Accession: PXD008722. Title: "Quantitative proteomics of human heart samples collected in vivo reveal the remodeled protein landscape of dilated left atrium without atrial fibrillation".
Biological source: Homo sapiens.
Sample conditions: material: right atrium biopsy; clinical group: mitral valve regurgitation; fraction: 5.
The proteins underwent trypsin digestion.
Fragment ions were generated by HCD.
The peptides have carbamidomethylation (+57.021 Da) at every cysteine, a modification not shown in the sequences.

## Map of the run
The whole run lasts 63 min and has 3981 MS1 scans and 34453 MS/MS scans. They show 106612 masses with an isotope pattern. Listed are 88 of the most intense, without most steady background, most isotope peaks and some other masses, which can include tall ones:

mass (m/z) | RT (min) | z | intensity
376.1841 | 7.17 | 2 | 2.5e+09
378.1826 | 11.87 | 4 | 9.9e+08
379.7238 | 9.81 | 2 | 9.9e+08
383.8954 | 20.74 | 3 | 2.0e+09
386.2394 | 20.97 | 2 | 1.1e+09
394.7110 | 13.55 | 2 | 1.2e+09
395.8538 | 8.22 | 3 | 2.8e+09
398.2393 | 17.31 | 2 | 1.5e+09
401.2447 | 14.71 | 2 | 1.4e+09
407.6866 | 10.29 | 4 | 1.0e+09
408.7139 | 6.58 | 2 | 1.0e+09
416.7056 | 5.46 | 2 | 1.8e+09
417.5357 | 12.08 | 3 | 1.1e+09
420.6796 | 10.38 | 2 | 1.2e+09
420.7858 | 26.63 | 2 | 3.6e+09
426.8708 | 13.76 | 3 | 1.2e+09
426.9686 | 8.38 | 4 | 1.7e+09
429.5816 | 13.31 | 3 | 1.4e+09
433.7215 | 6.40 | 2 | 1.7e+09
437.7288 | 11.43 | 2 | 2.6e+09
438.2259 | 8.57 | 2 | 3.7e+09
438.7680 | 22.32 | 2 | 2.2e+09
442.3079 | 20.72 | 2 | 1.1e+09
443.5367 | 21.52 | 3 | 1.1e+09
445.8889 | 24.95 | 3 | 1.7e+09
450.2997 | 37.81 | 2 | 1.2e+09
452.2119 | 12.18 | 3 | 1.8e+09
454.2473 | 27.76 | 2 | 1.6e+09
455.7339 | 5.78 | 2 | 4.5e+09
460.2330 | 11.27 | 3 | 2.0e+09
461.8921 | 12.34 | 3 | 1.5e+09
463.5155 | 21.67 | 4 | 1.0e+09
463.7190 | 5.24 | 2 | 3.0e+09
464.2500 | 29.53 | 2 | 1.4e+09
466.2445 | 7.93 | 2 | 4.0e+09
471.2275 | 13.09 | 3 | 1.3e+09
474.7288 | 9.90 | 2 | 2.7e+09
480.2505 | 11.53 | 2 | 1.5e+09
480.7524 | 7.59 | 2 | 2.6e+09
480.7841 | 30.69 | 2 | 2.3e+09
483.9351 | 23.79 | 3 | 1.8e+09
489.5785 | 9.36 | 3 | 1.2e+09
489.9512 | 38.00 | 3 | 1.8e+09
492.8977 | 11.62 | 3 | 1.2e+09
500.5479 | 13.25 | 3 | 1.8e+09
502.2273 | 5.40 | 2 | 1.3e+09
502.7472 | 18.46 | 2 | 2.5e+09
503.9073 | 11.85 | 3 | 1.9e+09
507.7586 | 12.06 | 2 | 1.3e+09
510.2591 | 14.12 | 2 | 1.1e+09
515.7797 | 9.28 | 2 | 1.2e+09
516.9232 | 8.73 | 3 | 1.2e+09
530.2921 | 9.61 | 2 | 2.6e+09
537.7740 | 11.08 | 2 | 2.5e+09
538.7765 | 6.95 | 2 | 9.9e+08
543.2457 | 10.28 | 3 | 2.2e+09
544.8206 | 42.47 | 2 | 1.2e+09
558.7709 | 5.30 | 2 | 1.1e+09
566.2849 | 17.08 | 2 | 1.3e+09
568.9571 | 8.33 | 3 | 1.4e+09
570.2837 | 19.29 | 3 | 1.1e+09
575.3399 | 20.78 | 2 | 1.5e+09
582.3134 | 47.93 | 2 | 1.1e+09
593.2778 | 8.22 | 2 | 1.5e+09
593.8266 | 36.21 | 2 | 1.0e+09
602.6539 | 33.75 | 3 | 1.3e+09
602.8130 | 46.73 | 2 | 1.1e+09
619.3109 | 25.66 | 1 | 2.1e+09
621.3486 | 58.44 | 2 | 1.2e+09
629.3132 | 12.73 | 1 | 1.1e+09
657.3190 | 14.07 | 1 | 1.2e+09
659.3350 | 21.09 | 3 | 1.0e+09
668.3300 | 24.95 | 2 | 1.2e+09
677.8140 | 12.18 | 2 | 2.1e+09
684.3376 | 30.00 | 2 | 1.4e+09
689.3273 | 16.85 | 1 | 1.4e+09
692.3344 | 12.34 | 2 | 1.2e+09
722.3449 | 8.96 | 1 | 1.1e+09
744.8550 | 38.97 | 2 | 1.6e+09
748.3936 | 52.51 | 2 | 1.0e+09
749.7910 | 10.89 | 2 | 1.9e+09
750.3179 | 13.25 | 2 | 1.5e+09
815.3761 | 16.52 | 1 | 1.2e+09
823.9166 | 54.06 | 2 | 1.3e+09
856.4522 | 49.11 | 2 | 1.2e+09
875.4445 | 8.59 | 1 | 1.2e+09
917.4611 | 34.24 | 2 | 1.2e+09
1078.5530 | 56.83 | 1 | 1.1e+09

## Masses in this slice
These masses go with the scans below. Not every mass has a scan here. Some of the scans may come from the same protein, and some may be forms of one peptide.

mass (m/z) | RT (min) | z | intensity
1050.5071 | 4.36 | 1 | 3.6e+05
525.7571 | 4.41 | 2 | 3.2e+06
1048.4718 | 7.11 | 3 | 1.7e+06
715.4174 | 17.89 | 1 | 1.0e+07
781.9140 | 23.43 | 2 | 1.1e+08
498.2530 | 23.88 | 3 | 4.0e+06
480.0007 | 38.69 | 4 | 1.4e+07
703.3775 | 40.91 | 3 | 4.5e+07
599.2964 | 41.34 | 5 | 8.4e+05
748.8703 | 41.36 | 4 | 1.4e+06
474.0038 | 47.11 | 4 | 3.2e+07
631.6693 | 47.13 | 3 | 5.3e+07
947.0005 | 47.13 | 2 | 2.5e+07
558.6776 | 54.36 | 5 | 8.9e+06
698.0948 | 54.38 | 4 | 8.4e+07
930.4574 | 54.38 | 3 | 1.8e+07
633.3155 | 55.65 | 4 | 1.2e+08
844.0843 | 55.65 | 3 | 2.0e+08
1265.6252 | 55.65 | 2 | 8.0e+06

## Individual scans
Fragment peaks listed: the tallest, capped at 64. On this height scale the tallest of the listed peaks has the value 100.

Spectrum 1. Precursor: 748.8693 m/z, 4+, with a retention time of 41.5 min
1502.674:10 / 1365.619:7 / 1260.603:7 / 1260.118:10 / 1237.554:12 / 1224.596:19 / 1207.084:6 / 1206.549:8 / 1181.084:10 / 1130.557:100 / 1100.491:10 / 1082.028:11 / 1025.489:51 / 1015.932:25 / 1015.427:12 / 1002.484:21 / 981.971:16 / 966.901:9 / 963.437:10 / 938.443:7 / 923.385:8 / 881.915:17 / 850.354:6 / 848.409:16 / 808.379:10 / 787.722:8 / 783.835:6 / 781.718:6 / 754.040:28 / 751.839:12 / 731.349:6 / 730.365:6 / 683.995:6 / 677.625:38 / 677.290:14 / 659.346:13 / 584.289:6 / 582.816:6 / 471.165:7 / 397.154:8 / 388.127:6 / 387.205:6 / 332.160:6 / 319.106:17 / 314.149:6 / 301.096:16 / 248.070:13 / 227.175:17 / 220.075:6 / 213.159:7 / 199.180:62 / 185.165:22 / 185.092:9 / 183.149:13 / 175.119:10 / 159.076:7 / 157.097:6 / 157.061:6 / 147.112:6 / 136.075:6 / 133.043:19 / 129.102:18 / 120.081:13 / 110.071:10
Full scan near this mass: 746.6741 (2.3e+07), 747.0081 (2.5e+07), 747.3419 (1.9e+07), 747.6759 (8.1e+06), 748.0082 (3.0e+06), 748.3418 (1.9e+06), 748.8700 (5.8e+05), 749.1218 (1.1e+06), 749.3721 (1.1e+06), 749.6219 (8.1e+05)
Best match: IICSASTPISSLFLHQHHDSELEQSR, confident
Source protein: AFG1-like ATPase (AFG1L, Q8WV93)
Peak annotations:
175.119	y1 +R
848.409	y7
963.437	y8 +D
1100.491	y9 +H
1237.554	y10 +H
1365.619	y11 +Q
1502.674	y12 +H
751.839	y12++
808.379	y13++ +L
881.915	y14++ +F
981.971	y16++ +SL
1025.489	y17++ +S
683.995	y17+++
1082.028	y18++ +I
1130.557	y19++ +P
754.040	y19+++
1224.596	y21++ +ST
1260.118	y22++ +A
227.175	b2 +II
387.205	b3 +C
199.180	a2
159.076	internal SA
220.075	internal CS-CO
248.070	internal CS
301.096	internal CSA-H2O
319.106	internal CSA
110.071	immonium H
120.081	immonium F
133.043	immonium C(cam)

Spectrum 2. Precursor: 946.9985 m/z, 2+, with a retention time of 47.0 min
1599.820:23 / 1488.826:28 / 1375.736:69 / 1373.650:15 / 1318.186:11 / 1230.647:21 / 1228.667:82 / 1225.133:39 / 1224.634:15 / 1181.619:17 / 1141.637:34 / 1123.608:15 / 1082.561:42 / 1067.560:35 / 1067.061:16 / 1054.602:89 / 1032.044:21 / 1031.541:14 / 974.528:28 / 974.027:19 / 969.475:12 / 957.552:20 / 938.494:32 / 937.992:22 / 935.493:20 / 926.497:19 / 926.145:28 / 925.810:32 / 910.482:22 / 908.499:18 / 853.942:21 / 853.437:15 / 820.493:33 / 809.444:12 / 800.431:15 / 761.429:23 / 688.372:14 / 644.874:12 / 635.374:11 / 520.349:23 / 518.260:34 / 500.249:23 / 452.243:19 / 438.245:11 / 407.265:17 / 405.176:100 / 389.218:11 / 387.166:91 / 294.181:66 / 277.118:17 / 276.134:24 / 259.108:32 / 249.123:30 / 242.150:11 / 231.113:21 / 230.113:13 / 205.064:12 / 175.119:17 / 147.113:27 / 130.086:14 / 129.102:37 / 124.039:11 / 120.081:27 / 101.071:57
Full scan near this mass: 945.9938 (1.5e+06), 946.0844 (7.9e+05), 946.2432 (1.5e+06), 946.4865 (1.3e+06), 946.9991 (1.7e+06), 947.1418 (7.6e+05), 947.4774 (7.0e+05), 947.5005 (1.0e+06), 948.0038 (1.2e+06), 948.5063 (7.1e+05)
Best match: EFQLFSSPHGKDLLFK, confident
Source protein: Serotransferrin (TF, P02787)
Peak annotations:
147.113	y1 +K
294.181	y2 +F
407.265	y3 +L
520.349	y4 +L
635.374	y5 +D
820.493	y7 +GK
957.552	y8 +H
1054.602	y9 +P
1141.637	y10 +S
1228.667	y11 +S
1375.736	y12 +F
688.372	y12++
1488.826	y13 +L
277.118	b2 +EF
405.176	b3 +Q
518.260	b4 +L
1373.650	b12
1599.820	b14 +LL
129.102	y1-H2O
130.086	y1-NH3
800.431	y14-NH3++
259.108	b2-H2O
387.166	b3-H2O
500.249	b4-H2O
249.123	a2
937.992	p-H2O++
938.494	p-NH3++
242.150	internal QL
276.134	internal FQ
389.218	internal FQL
101.071	immonium Q
120.081	immonium F

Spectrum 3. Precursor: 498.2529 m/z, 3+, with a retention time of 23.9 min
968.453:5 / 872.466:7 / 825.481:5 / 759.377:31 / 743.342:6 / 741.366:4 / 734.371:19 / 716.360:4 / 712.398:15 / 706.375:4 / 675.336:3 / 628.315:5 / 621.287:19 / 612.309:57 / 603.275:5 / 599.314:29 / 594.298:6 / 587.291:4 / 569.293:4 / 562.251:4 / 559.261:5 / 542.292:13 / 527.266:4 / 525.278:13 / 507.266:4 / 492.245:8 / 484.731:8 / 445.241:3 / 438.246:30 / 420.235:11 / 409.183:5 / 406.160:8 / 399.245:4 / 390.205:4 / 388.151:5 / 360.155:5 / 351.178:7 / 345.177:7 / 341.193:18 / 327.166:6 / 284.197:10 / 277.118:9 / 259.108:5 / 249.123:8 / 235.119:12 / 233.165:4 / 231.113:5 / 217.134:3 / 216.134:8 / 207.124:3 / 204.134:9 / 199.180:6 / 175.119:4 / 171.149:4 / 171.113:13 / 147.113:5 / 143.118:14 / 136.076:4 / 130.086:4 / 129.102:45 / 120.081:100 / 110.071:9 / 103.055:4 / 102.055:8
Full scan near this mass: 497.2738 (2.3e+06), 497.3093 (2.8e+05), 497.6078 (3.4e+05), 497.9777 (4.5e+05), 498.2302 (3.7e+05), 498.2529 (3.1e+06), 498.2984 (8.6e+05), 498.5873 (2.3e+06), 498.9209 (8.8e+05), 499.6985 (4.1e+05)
Best match: SKEFQ(+0.98)LFSSPHGK, confident
Source protein: Serotransferrin (TF, P02787)
Peak annotations:
147.113	y1 +K
204.134	y2 +G
341.193	y3 +H
438.246	y4 +P
525.278	y5 +S
612.309	y6 +S
759.377	y7 +F
872.466	y8 +L
216.134	b2 +SK
345.177	b3 +E
492.245	b4 +F
621.287	b5 +Q(+0.98)
734.371	b6 +L
129.102	y1-H2O
130.086	y1-NH3
420.235	y4-H2O
507.266	y5-H2O
594.298	y6-H2O
741.366	y7-H2O
327.166	b3-H2O
603.275	b5-H2O
716.360	b6-H2O
706.375	a6
207.124	internal PH-CO
235.119	internal PH
249.123	internal EF-CO
259.108	internal EF-H2O
277.118	internal EF
388.151	internal EFQ(+0.98)-H2O
390.205	internal FQ(+0.98)L
406.160	internal EFQ(+0.98)
409.183	internal SSPH
102.055	immonium E
110.071	immonium H
120.081	immonium F

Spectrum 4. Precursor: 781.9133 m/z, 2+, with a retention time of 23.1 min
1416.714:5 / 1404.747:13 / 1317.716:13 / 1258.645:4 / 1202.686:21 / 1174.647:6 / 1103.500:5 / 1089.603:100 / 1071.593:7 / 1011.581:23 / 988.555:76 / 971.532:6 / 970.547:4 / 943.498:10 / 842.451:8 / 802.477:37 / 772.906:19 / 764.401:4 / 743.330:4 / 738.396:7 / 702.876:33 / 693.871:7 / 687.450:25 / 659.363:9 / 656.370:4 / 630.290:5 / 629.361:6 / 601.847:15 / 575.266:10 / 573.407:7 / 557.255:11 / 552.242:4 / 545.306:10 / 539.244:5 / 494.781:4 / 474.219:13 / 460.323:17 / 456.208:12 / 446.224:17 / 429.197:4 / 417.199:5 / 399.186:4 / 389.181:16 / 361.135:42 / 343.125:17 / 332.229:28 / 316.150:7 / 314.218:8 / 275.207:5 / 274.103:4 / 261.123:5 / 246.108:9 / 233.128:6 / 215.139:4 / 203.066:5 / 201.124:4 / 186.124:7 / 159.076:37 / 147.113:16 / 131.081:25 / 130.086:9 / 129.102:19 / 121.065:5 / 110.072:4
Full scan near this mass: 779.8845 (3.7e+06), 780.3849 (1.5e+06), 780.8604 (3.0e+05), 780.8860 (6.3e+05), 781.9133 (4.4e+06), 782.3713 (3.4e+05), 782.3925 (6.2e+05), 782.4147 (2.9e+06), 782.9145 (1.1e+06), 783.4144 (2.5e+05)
Best match: SASDLTWDNLKGKK, confident
Source protein: Serotransferrin (TF, P02787)
Peak annotations:
147.113	y1 +K
275.207	y2 +K
332.229	y3 +G
460.323	y4 +K
573.407	y5 +L
687.450	y6 +N
802.477	y7 +D
988.555	y8 +W
494.781	y8++
1089.603	y9 +T
545.306	y9++
1202.686	y10 +L
601.847	y10++
1317.716	y11 +D
659.363	y11++
1404.747	y12 +S
702.876	y12++
738.396	y13++ +A
159.076	b2 +SA
246.108	b3 +S
361.135	b4 +D
474.219	b5 +L
575.266	b6 +T
1103.500	b10
1416.714	b13 +KGK
129.102	y1-H2O
130.086	y1-NH3
314.218	y3-H2O
970.547	y8-H2O
971.532	y8-NH3
1071.593	y9-H2O
693.871	y12-H2O++
343.125	b4-H2O
456.208	b5-H2O
557.255	b6-H2O
743.330	b7-H2O
131.081	a2
446.224	a5
772.906	p-H2O++
186.124	internal KG
203.066	internal SD
215.139	internal LT
274.103	internal ASD
316.150	internal SDL
417.199	internal SDLT
Further peaks fit a co-eluting peptide: PYQYPALTPEQKK (2+), giving b2 261.123, b3 389.181, b4 552.242, y5 629.361, y9 1011.581, y10 1174.647

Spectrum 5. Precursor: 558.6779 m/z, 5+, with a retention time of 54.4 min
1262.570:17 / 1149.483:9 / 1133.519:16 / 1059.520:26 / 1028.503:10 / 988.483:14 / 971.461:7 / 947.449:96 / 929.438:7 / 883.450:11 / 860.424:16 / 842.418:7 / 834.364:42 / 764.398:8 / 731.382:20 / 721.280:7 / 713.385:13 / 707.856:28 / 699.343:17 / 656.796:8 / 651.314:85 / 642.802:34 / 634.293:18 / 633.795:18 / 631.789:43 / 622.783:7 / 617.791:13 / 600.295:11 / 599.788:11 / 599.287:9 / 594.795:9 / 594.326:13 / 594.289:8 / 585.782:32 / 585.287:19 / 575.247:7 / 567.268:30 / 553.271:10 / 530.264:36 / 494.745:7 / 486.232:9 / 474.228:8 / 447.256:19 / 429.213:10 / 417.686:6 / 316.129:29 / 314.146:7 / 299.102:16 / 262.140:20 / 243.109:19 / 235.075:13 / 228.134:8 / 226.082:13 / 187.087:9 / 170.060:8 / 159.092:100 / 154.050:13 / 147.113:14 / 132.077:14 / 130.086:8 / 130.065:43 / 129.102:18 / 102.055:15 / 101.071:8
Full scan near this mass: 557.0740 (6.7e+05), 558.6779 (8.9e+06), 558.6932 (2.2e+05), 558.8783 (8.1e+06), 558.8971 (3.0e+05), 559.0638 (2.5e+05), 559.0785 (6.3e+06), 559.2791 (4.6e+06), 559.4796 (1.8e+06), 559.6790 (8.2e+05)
Best match: SM(+15.99)GGKEDLIWELLNQAQEHFGKDK, confident
Source protein: Serotransferrin (TF, P02787)
Peak annotations:
147.113	y1 +K
262.140	y2 +D
447.256	y4 +GK
594.326	y5 +F
731.382	y6 +H
860.424	y7 +E
988.483	y8 +Q
494.745	y8++
1059.520	y9 +A
530.264	y9++
594.289	y10++ +Q
651.314	y11++ +N
707.856	y12++ +L
764.398	y13++ +L
235.075	b2 +SM(+15.99)
721.280	b7
834.364	b8 +L
417.686	b8++
947.449	b9 +I
474.228	b9++
1133.519	b10 +W
567.268	b10++
1262.570	b11 +E
631.789	b11++
129.102	y1-H2O
130.086	y1-NH3
842.418	y7-H2O
971.461	y8-NH3
486.232	y8-NH3++
585.287	y10-H2O++
585.782	y10-NH3++
642.802	y11-NH3++
699.343	y12-NH3++
883.450	b9-CH4SO
929.438	b9-H2O
622.783	b11-H2O++
228.134	internal LN
243.109	internal NQ
314.146	internal NQA
316.129	internal WE
429.213	internal IWE
101.071	immonium Q
102.055	immonium E
159.092	immonium W
594.795	y10++ isotope

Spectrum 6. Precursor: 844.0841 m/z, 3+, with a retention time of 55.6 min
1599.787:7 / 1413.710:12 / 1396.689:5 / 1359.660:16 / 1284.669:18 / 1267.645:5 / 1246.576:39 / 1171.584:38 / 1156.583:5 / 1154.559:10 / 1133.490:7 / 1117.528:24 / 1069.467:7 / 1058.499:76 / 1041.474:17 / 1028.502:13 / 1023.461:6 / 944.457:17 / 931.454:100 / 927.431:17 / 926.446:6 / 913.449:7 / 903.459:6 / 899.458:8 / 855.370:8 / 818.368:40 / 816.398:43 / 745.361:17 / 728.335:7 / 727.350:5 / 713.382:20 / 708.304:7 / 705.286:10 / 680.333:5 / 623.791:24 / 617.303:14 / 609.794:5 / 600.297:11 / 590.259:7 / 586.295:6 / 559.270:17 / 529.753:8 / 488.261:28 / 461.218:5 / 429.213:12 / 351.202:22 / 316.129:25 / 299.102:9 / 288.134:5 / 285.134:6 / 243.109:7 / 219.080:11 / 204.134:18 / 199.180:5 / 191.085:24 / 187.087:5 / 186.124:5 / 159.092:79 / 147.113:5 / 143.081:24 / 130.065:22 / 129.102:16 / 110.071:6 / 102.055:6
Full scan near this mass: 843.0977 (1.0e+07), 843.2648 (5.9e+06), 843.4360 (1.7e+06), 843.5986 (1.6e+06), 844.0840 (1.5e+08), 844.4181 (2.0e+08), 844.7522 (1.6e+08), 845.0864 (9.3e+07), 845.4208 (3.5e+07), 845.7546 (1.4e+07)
Best match: SMGGKEDLIWELLNQAQEHFGK, confident
Source protein: Serotransferrin (TF, P02787)
Peak annotations:
147.113	y1 +K
204.134	y2 +G
351.202	y3 +F
488.261	y4 +H
617.303	y5 +E
745.361	y6 +Q
816.398	y7 +A
944.457	y8 +Q
1058.499	y9 +N
529.753	y9++
1171.584	y10 +L
586.295	y10++
1284.669	y11 +L
1413.710	y12 +E
1599.787	y13 +W
1156.583	y20++
219.080	b2 +SM
461.218	b5 +GGK
590.259	b6 +E
705.286	b7 +D
818.368	b8 +L
931.454	b9 +I
1117.528	b10 +W
559.270	b10++
1246.576	b11 +E
623.791	b11++
1359.660	b12 +L
680.333	b12++
129.102	y1-H2O
186.124	y2-H2O
727.350	y6-H2O
728.335	y6-NH3
926.446	y8-H2O
927.431	y8-NH3
1041.474	y9-NH3
1154.559	y10-NH3
1267.645	y11-NH3
1396.689	y12-NH3
913.449	b9-H2O
191.085	a2
903.459	a9
243.109	internal NQ
285.134	internal HF
288.134	internal WE-CO
316.129	internal WE
429.213	internal IWE
102.055	immonium E
110.071	immonium H
159.092	immonium W

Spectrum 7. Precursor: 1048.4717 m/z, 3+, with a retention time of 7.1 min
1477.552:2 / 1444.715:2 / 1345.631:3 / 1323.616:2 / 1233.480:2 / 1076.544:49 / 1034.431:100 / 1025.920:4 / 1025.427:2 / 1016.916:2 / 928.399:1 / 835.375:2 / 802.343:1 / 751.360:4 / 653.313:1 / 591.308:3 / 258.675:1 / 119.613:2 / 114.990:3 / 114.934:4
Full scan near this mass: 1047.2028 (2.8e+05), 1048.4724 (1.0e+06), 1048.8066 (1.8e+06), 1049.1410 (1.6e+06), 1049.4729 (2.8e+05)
Best match: no reliable match

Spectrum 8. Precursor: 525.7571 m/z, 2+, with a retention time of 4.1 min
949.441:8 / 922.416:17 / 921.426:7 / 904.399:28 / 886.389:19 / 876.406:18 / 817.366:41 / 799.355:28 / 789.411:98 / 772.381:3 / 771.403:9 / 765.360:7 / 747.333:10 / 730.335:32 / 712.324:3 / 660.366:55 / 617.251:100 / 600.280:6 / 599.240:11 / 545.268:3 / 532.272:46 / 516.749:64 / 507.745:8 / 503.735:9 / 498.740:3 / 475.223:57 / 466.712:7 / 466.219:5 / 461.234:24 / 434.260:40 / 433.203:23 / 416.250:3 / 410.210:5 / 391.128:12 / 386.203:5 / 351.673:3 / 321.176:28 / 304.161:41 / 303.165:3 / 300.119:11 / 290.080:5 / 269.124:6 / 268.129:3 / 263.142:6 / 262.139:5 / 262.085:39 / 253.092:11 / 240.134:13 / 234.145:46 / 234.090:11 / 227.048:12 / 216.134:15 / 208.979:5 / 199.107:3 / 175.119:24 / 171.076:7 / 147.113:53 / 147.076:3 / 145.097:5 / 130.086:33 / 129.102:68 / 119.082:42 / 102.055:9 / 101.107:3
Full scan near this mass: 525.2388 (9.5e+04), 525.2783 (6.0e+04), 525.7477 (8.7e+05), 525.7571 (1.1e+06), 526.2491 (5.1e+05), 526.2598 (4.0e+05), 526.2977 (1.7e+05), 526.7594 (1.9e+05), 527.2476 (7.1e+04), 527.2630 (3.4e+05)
Best match: ERESDLSSK, confident
Source protein: Kinectin (KTN1, Q86UP2)
Peak annotations:
147.113	y1 +K
234.145	y2 +S
321.176	y3 +S
434.260	y4 +L
765.360	y7 +ESD
461.234	y8++ +R
617.251	b5
730.335	b6 +L
817.366	b7 +S
904.399	b8 +S
129.102	y1-H2O
130.086	y1-NH3
216.134	y2-H2O
303.165	y3-H2O
416.250	y4-H2O
269.124	b2-NH3
599.240	b5-H2O
712.324	b6-H2O
799.355	b7-H2O
886.389	b8-H2O
102.055	a1
876.406	a8
516.749	p-H2O++
101.107	immonium K

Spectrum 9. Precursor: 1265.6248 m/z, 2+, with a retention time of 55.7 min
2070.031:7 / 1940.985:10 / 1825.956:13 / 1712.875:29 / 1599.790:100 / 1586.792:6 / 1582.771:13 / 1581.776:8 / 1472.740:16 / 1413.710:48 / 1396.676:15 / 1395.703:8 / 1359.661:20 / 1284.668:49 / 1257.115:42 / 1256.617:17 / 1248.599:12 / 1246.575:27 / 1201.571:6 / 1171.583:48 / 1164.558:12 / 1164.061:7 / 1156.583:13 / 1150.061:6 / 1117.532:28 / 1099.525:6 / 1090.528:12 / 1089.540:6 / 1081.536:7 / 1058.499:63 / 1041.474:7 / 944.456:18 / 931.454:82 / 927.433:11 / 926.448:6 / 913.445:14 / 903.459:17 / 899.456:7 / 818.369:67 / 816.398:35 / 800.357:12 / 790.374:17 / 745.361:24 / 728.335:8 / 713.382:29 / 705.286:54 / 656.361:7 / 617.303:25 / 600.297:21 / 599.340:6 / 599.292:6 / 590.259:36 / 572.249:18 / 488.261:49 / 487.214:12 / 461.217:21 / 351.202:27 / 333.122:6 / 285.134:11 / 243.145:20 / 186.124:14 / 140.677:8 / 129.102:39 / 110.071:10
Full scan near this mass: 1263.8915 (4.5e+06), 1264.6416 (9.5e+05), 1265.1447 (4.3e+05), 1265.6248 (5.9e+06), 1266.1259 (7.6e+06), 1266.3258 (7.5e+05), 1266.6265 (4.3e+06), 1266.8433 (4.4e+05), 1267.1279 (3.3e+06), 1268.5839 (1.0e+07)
Same neutral mass as scan 6, in a different charge state and at about the same time. The peaks in common include scan 6's y7, y8, y9, y10, y11, y12, y13 and y20++.
Best match: SMGGKEDLIWELLNQAQEHFGK, confident
Source protein: Serotransferrin (TF, P02787)
Peak annotations:
351.202	y3 +FGK
488.261	y4 +H
617.303	y5 +E
745.361	y6 +Q
816.398	y7 +A
944.456	y8 +Q
1058.499	y9 +N
1171.583	y10 +L
1284.668	y11 +L
1413.710	y12 +E
1599.790	y13 +W
1712.875	y14 +I
1825.956	y15 +L
1940.985	y16 +D
2070.031	y17 +E
1156.583	y20++ +GGK
333.122	b4
461.217	b5 +K
590.259	b6 +E
705.286	b7 +D
818.369	b8 +L
931.454	b9 +I
1117.532	b10 +W
1246.575	b11 +E
1359.661	b12 +L
1472.740	b13 +L
1586.792	b14 +N
1090.528	b19++
1164.061	b20++ +F
129.102	y1-H2O
186.124	y2-H2O
599.292	y5-H2O
728.335	y6-NH3
926.448	y8-H2O
927.433	y8-NH3
1041.474	y9-NH3
1395.703	y12-H2O
1396.676	y12-NH3
1581.776	y13-H2O
1582.771	y13-NH3
572.249	b6-H2O
800.357	b8-H2O
913.445	b9-H2O
1099.525	b10-H2O
790.374	a8
903.459	a9
1089.540	a10
1256.617	p-H2O++
1257.115	p-NH3++
243.145	internal GGK
285.134	internal HF
110.071	immonium H
1164.558	b20++ isotope

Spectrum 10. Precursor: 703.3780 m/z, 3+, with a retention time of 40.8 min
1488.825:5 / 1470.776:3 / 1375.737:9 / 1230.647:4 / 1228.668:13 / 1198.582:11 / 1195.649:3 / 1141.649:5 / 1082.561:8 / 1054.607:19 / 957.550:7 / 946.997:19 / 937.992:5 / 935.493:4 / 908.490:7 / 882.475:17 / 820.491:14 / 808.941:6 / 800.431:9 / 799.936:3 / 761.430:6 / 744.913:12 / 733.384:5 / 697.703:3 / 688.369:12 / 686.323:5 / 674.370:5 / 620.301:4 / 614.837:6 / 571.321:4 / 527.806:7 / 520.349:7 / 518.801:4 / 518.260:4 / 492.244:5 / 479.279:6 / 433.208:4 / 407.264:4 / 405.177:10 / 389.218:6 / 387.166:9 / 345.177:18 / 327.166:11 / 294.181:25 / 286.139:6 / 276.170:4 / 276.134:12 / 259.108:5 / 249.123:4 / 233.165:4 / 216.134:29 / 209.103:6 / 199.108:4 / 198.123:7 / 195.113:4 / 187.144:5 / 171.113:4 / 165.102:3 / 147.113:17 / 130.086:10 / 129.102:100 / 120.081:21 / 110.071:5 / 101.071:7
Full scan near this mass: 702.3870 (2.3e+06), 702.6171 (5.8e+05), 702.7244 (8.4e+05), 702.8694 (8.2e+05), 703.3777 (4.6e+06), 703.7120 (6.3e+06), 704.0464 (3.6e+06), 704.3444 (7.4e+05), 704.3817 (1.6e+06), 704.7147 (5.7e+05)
Relative to scan 2, this peptide measures about 215.13 Da heavier. Recurring here: that scan's y4, y7, y8, y9, y11, y12, y12++ and y13. Moved by the same mass: that scan's b2 to 492.244 (b4 here), b3 to 620.301 (b5 here), b4 to 733.384 (b6 here).
Best match: SKEFQLFSSPHGKDLLFK, confident
Source protein: Serotransferrin (TF, P02787)
Peak annotations:
147.113	y1 +K
294.181	y2 +F
407.264	y3 +L
520.349	y4 +L
820.491	y7 +GKD
957.550	y8 +H
479.279	y8++
1054.607	y9 +P
527.806	y9++
571.321	y10++ +S
1228.668	y11 +S
614.837	y11++
1375.737	y12 +F
688.369	y12++
1488.825	y13 +L
744.913	y13++
808.941	y14++ +Q
882.475	y15++ +F
946.997	y16++ +E
674.370	y17+++ +K
216.134	b2 +SK
345.177	b3 +E
492.244	b4 +F
620.301	b5 +Q
733.384	b6 +L
129.102	y1-H2O
130.086	y1-NH3
276.170	y2-H2O
518.801	y9-H2O++
799.936	y14-H2O++
800.431	y14-NH3++
937.992	y16-H2O++
198.123	b2-H2O
199.108	b2-NH3
327.166	b3-H2O
697.703	p-NH3+++
276.134	internal FQ
387.166	internal EFQ-H2O
389.218	internal FQL
405.177	internal EFQ
518.260	internal EFQL
101.071	immonium Q
110.071	immonium H
120.081	immonium F

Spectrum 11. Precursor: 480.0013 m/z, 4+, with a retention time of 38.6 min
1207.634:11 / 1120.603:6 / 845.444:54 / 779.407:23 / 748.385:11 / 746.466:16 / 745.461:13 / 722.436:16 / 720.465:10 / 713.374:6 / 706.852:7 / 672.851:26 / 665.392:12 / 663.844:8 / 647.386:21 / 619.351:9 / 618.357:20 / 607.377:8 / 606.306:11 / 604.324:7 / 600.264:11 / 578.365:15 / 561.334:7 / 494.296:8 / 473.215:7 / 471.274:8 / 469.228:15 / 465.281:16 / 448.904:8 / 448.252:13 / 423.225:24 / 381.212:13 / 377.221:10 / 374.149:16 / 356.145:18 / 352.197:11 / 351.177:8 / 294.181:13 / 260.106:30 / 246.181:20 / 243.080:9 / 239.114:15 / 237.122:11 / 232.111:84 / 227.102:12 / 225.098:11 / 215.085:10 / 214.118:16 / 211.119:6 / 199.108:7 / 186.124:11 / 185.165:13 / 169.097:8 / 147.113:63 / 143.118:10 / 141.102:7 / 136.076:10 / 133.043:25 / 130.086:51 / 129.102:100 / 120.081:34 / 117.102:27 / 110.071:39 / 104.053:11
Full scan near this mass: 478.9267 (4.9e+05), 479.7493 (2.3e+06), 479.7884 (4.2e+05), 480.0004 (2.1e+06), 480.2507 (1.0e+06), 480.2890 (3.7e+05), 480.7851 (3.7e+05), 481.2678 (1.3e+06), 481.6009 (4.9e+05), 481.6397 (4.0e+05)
Best match: no peptide assigned

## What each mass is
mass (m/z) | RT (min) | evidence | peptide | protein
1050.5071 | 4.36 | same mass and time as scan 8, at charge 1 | ERESDLSSK | KTN1
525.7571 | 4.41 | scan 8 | ERESDLSSK | KTN1
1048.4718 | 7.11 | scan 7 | not assigned | -
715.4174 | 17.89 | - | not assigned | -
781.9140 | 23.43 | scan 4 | SASDLTWDNLKGKK | TF
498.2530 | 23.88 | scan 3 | SKEFQ(+0.98)LFSSPHGK | TF
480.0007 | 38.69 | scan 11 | not assigned | -
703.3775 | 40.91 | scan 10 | SKEFQLFSSPHGKDLLFK | TF
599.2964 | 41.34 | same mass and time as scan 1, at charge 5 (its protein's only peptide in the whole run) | IICSASTPISSLFLHQHHDSELEQSR | AFG1L (rests on one peptide)
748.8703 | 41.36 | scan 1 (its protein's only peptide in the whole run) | IICSASTPISSLFLHQHHDSELEQSR | AFG1L (rests on one peptide)
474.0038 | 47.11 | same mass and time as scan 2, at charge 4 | EFQLFSSPHGKDLLFK | TF
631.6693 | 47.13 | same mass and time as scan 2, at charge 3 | EFQLFSSPHGKDLLFK | TF
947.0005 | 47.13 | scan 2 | EFQLFSSPHGKDLLFK | TF
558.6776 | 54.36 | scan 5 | SM(+15.99)GGKEDLIWELLNQAQEHFGKDK | TF
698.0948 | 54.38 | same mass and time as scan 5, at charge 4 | SM(+15.99)GGKEDLIWELLNQAQEHFGKDK | TF
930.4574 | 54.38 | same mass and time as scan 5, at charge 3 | SM(+15.99)GGKEDLIWELLNQAQEHFGKDK | TF
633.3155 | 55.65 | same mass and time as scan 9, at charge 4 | SMGGKEDLIWELLNQAQEHFGK | TF
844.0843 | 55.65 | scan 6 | SMGGKEDLIWELLNQAQEHFGK | TF
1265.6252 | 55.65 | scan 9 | SMGGKEDLIWELLNQAQEHFGK | TF

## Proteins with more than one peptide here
- Scans 2, 3, 4, 5, 6, 9 and 10: 6 peptides of Serotransferrin (TF, P02787). These scans cover residues 274-315 and 454-467 of its 698 residues.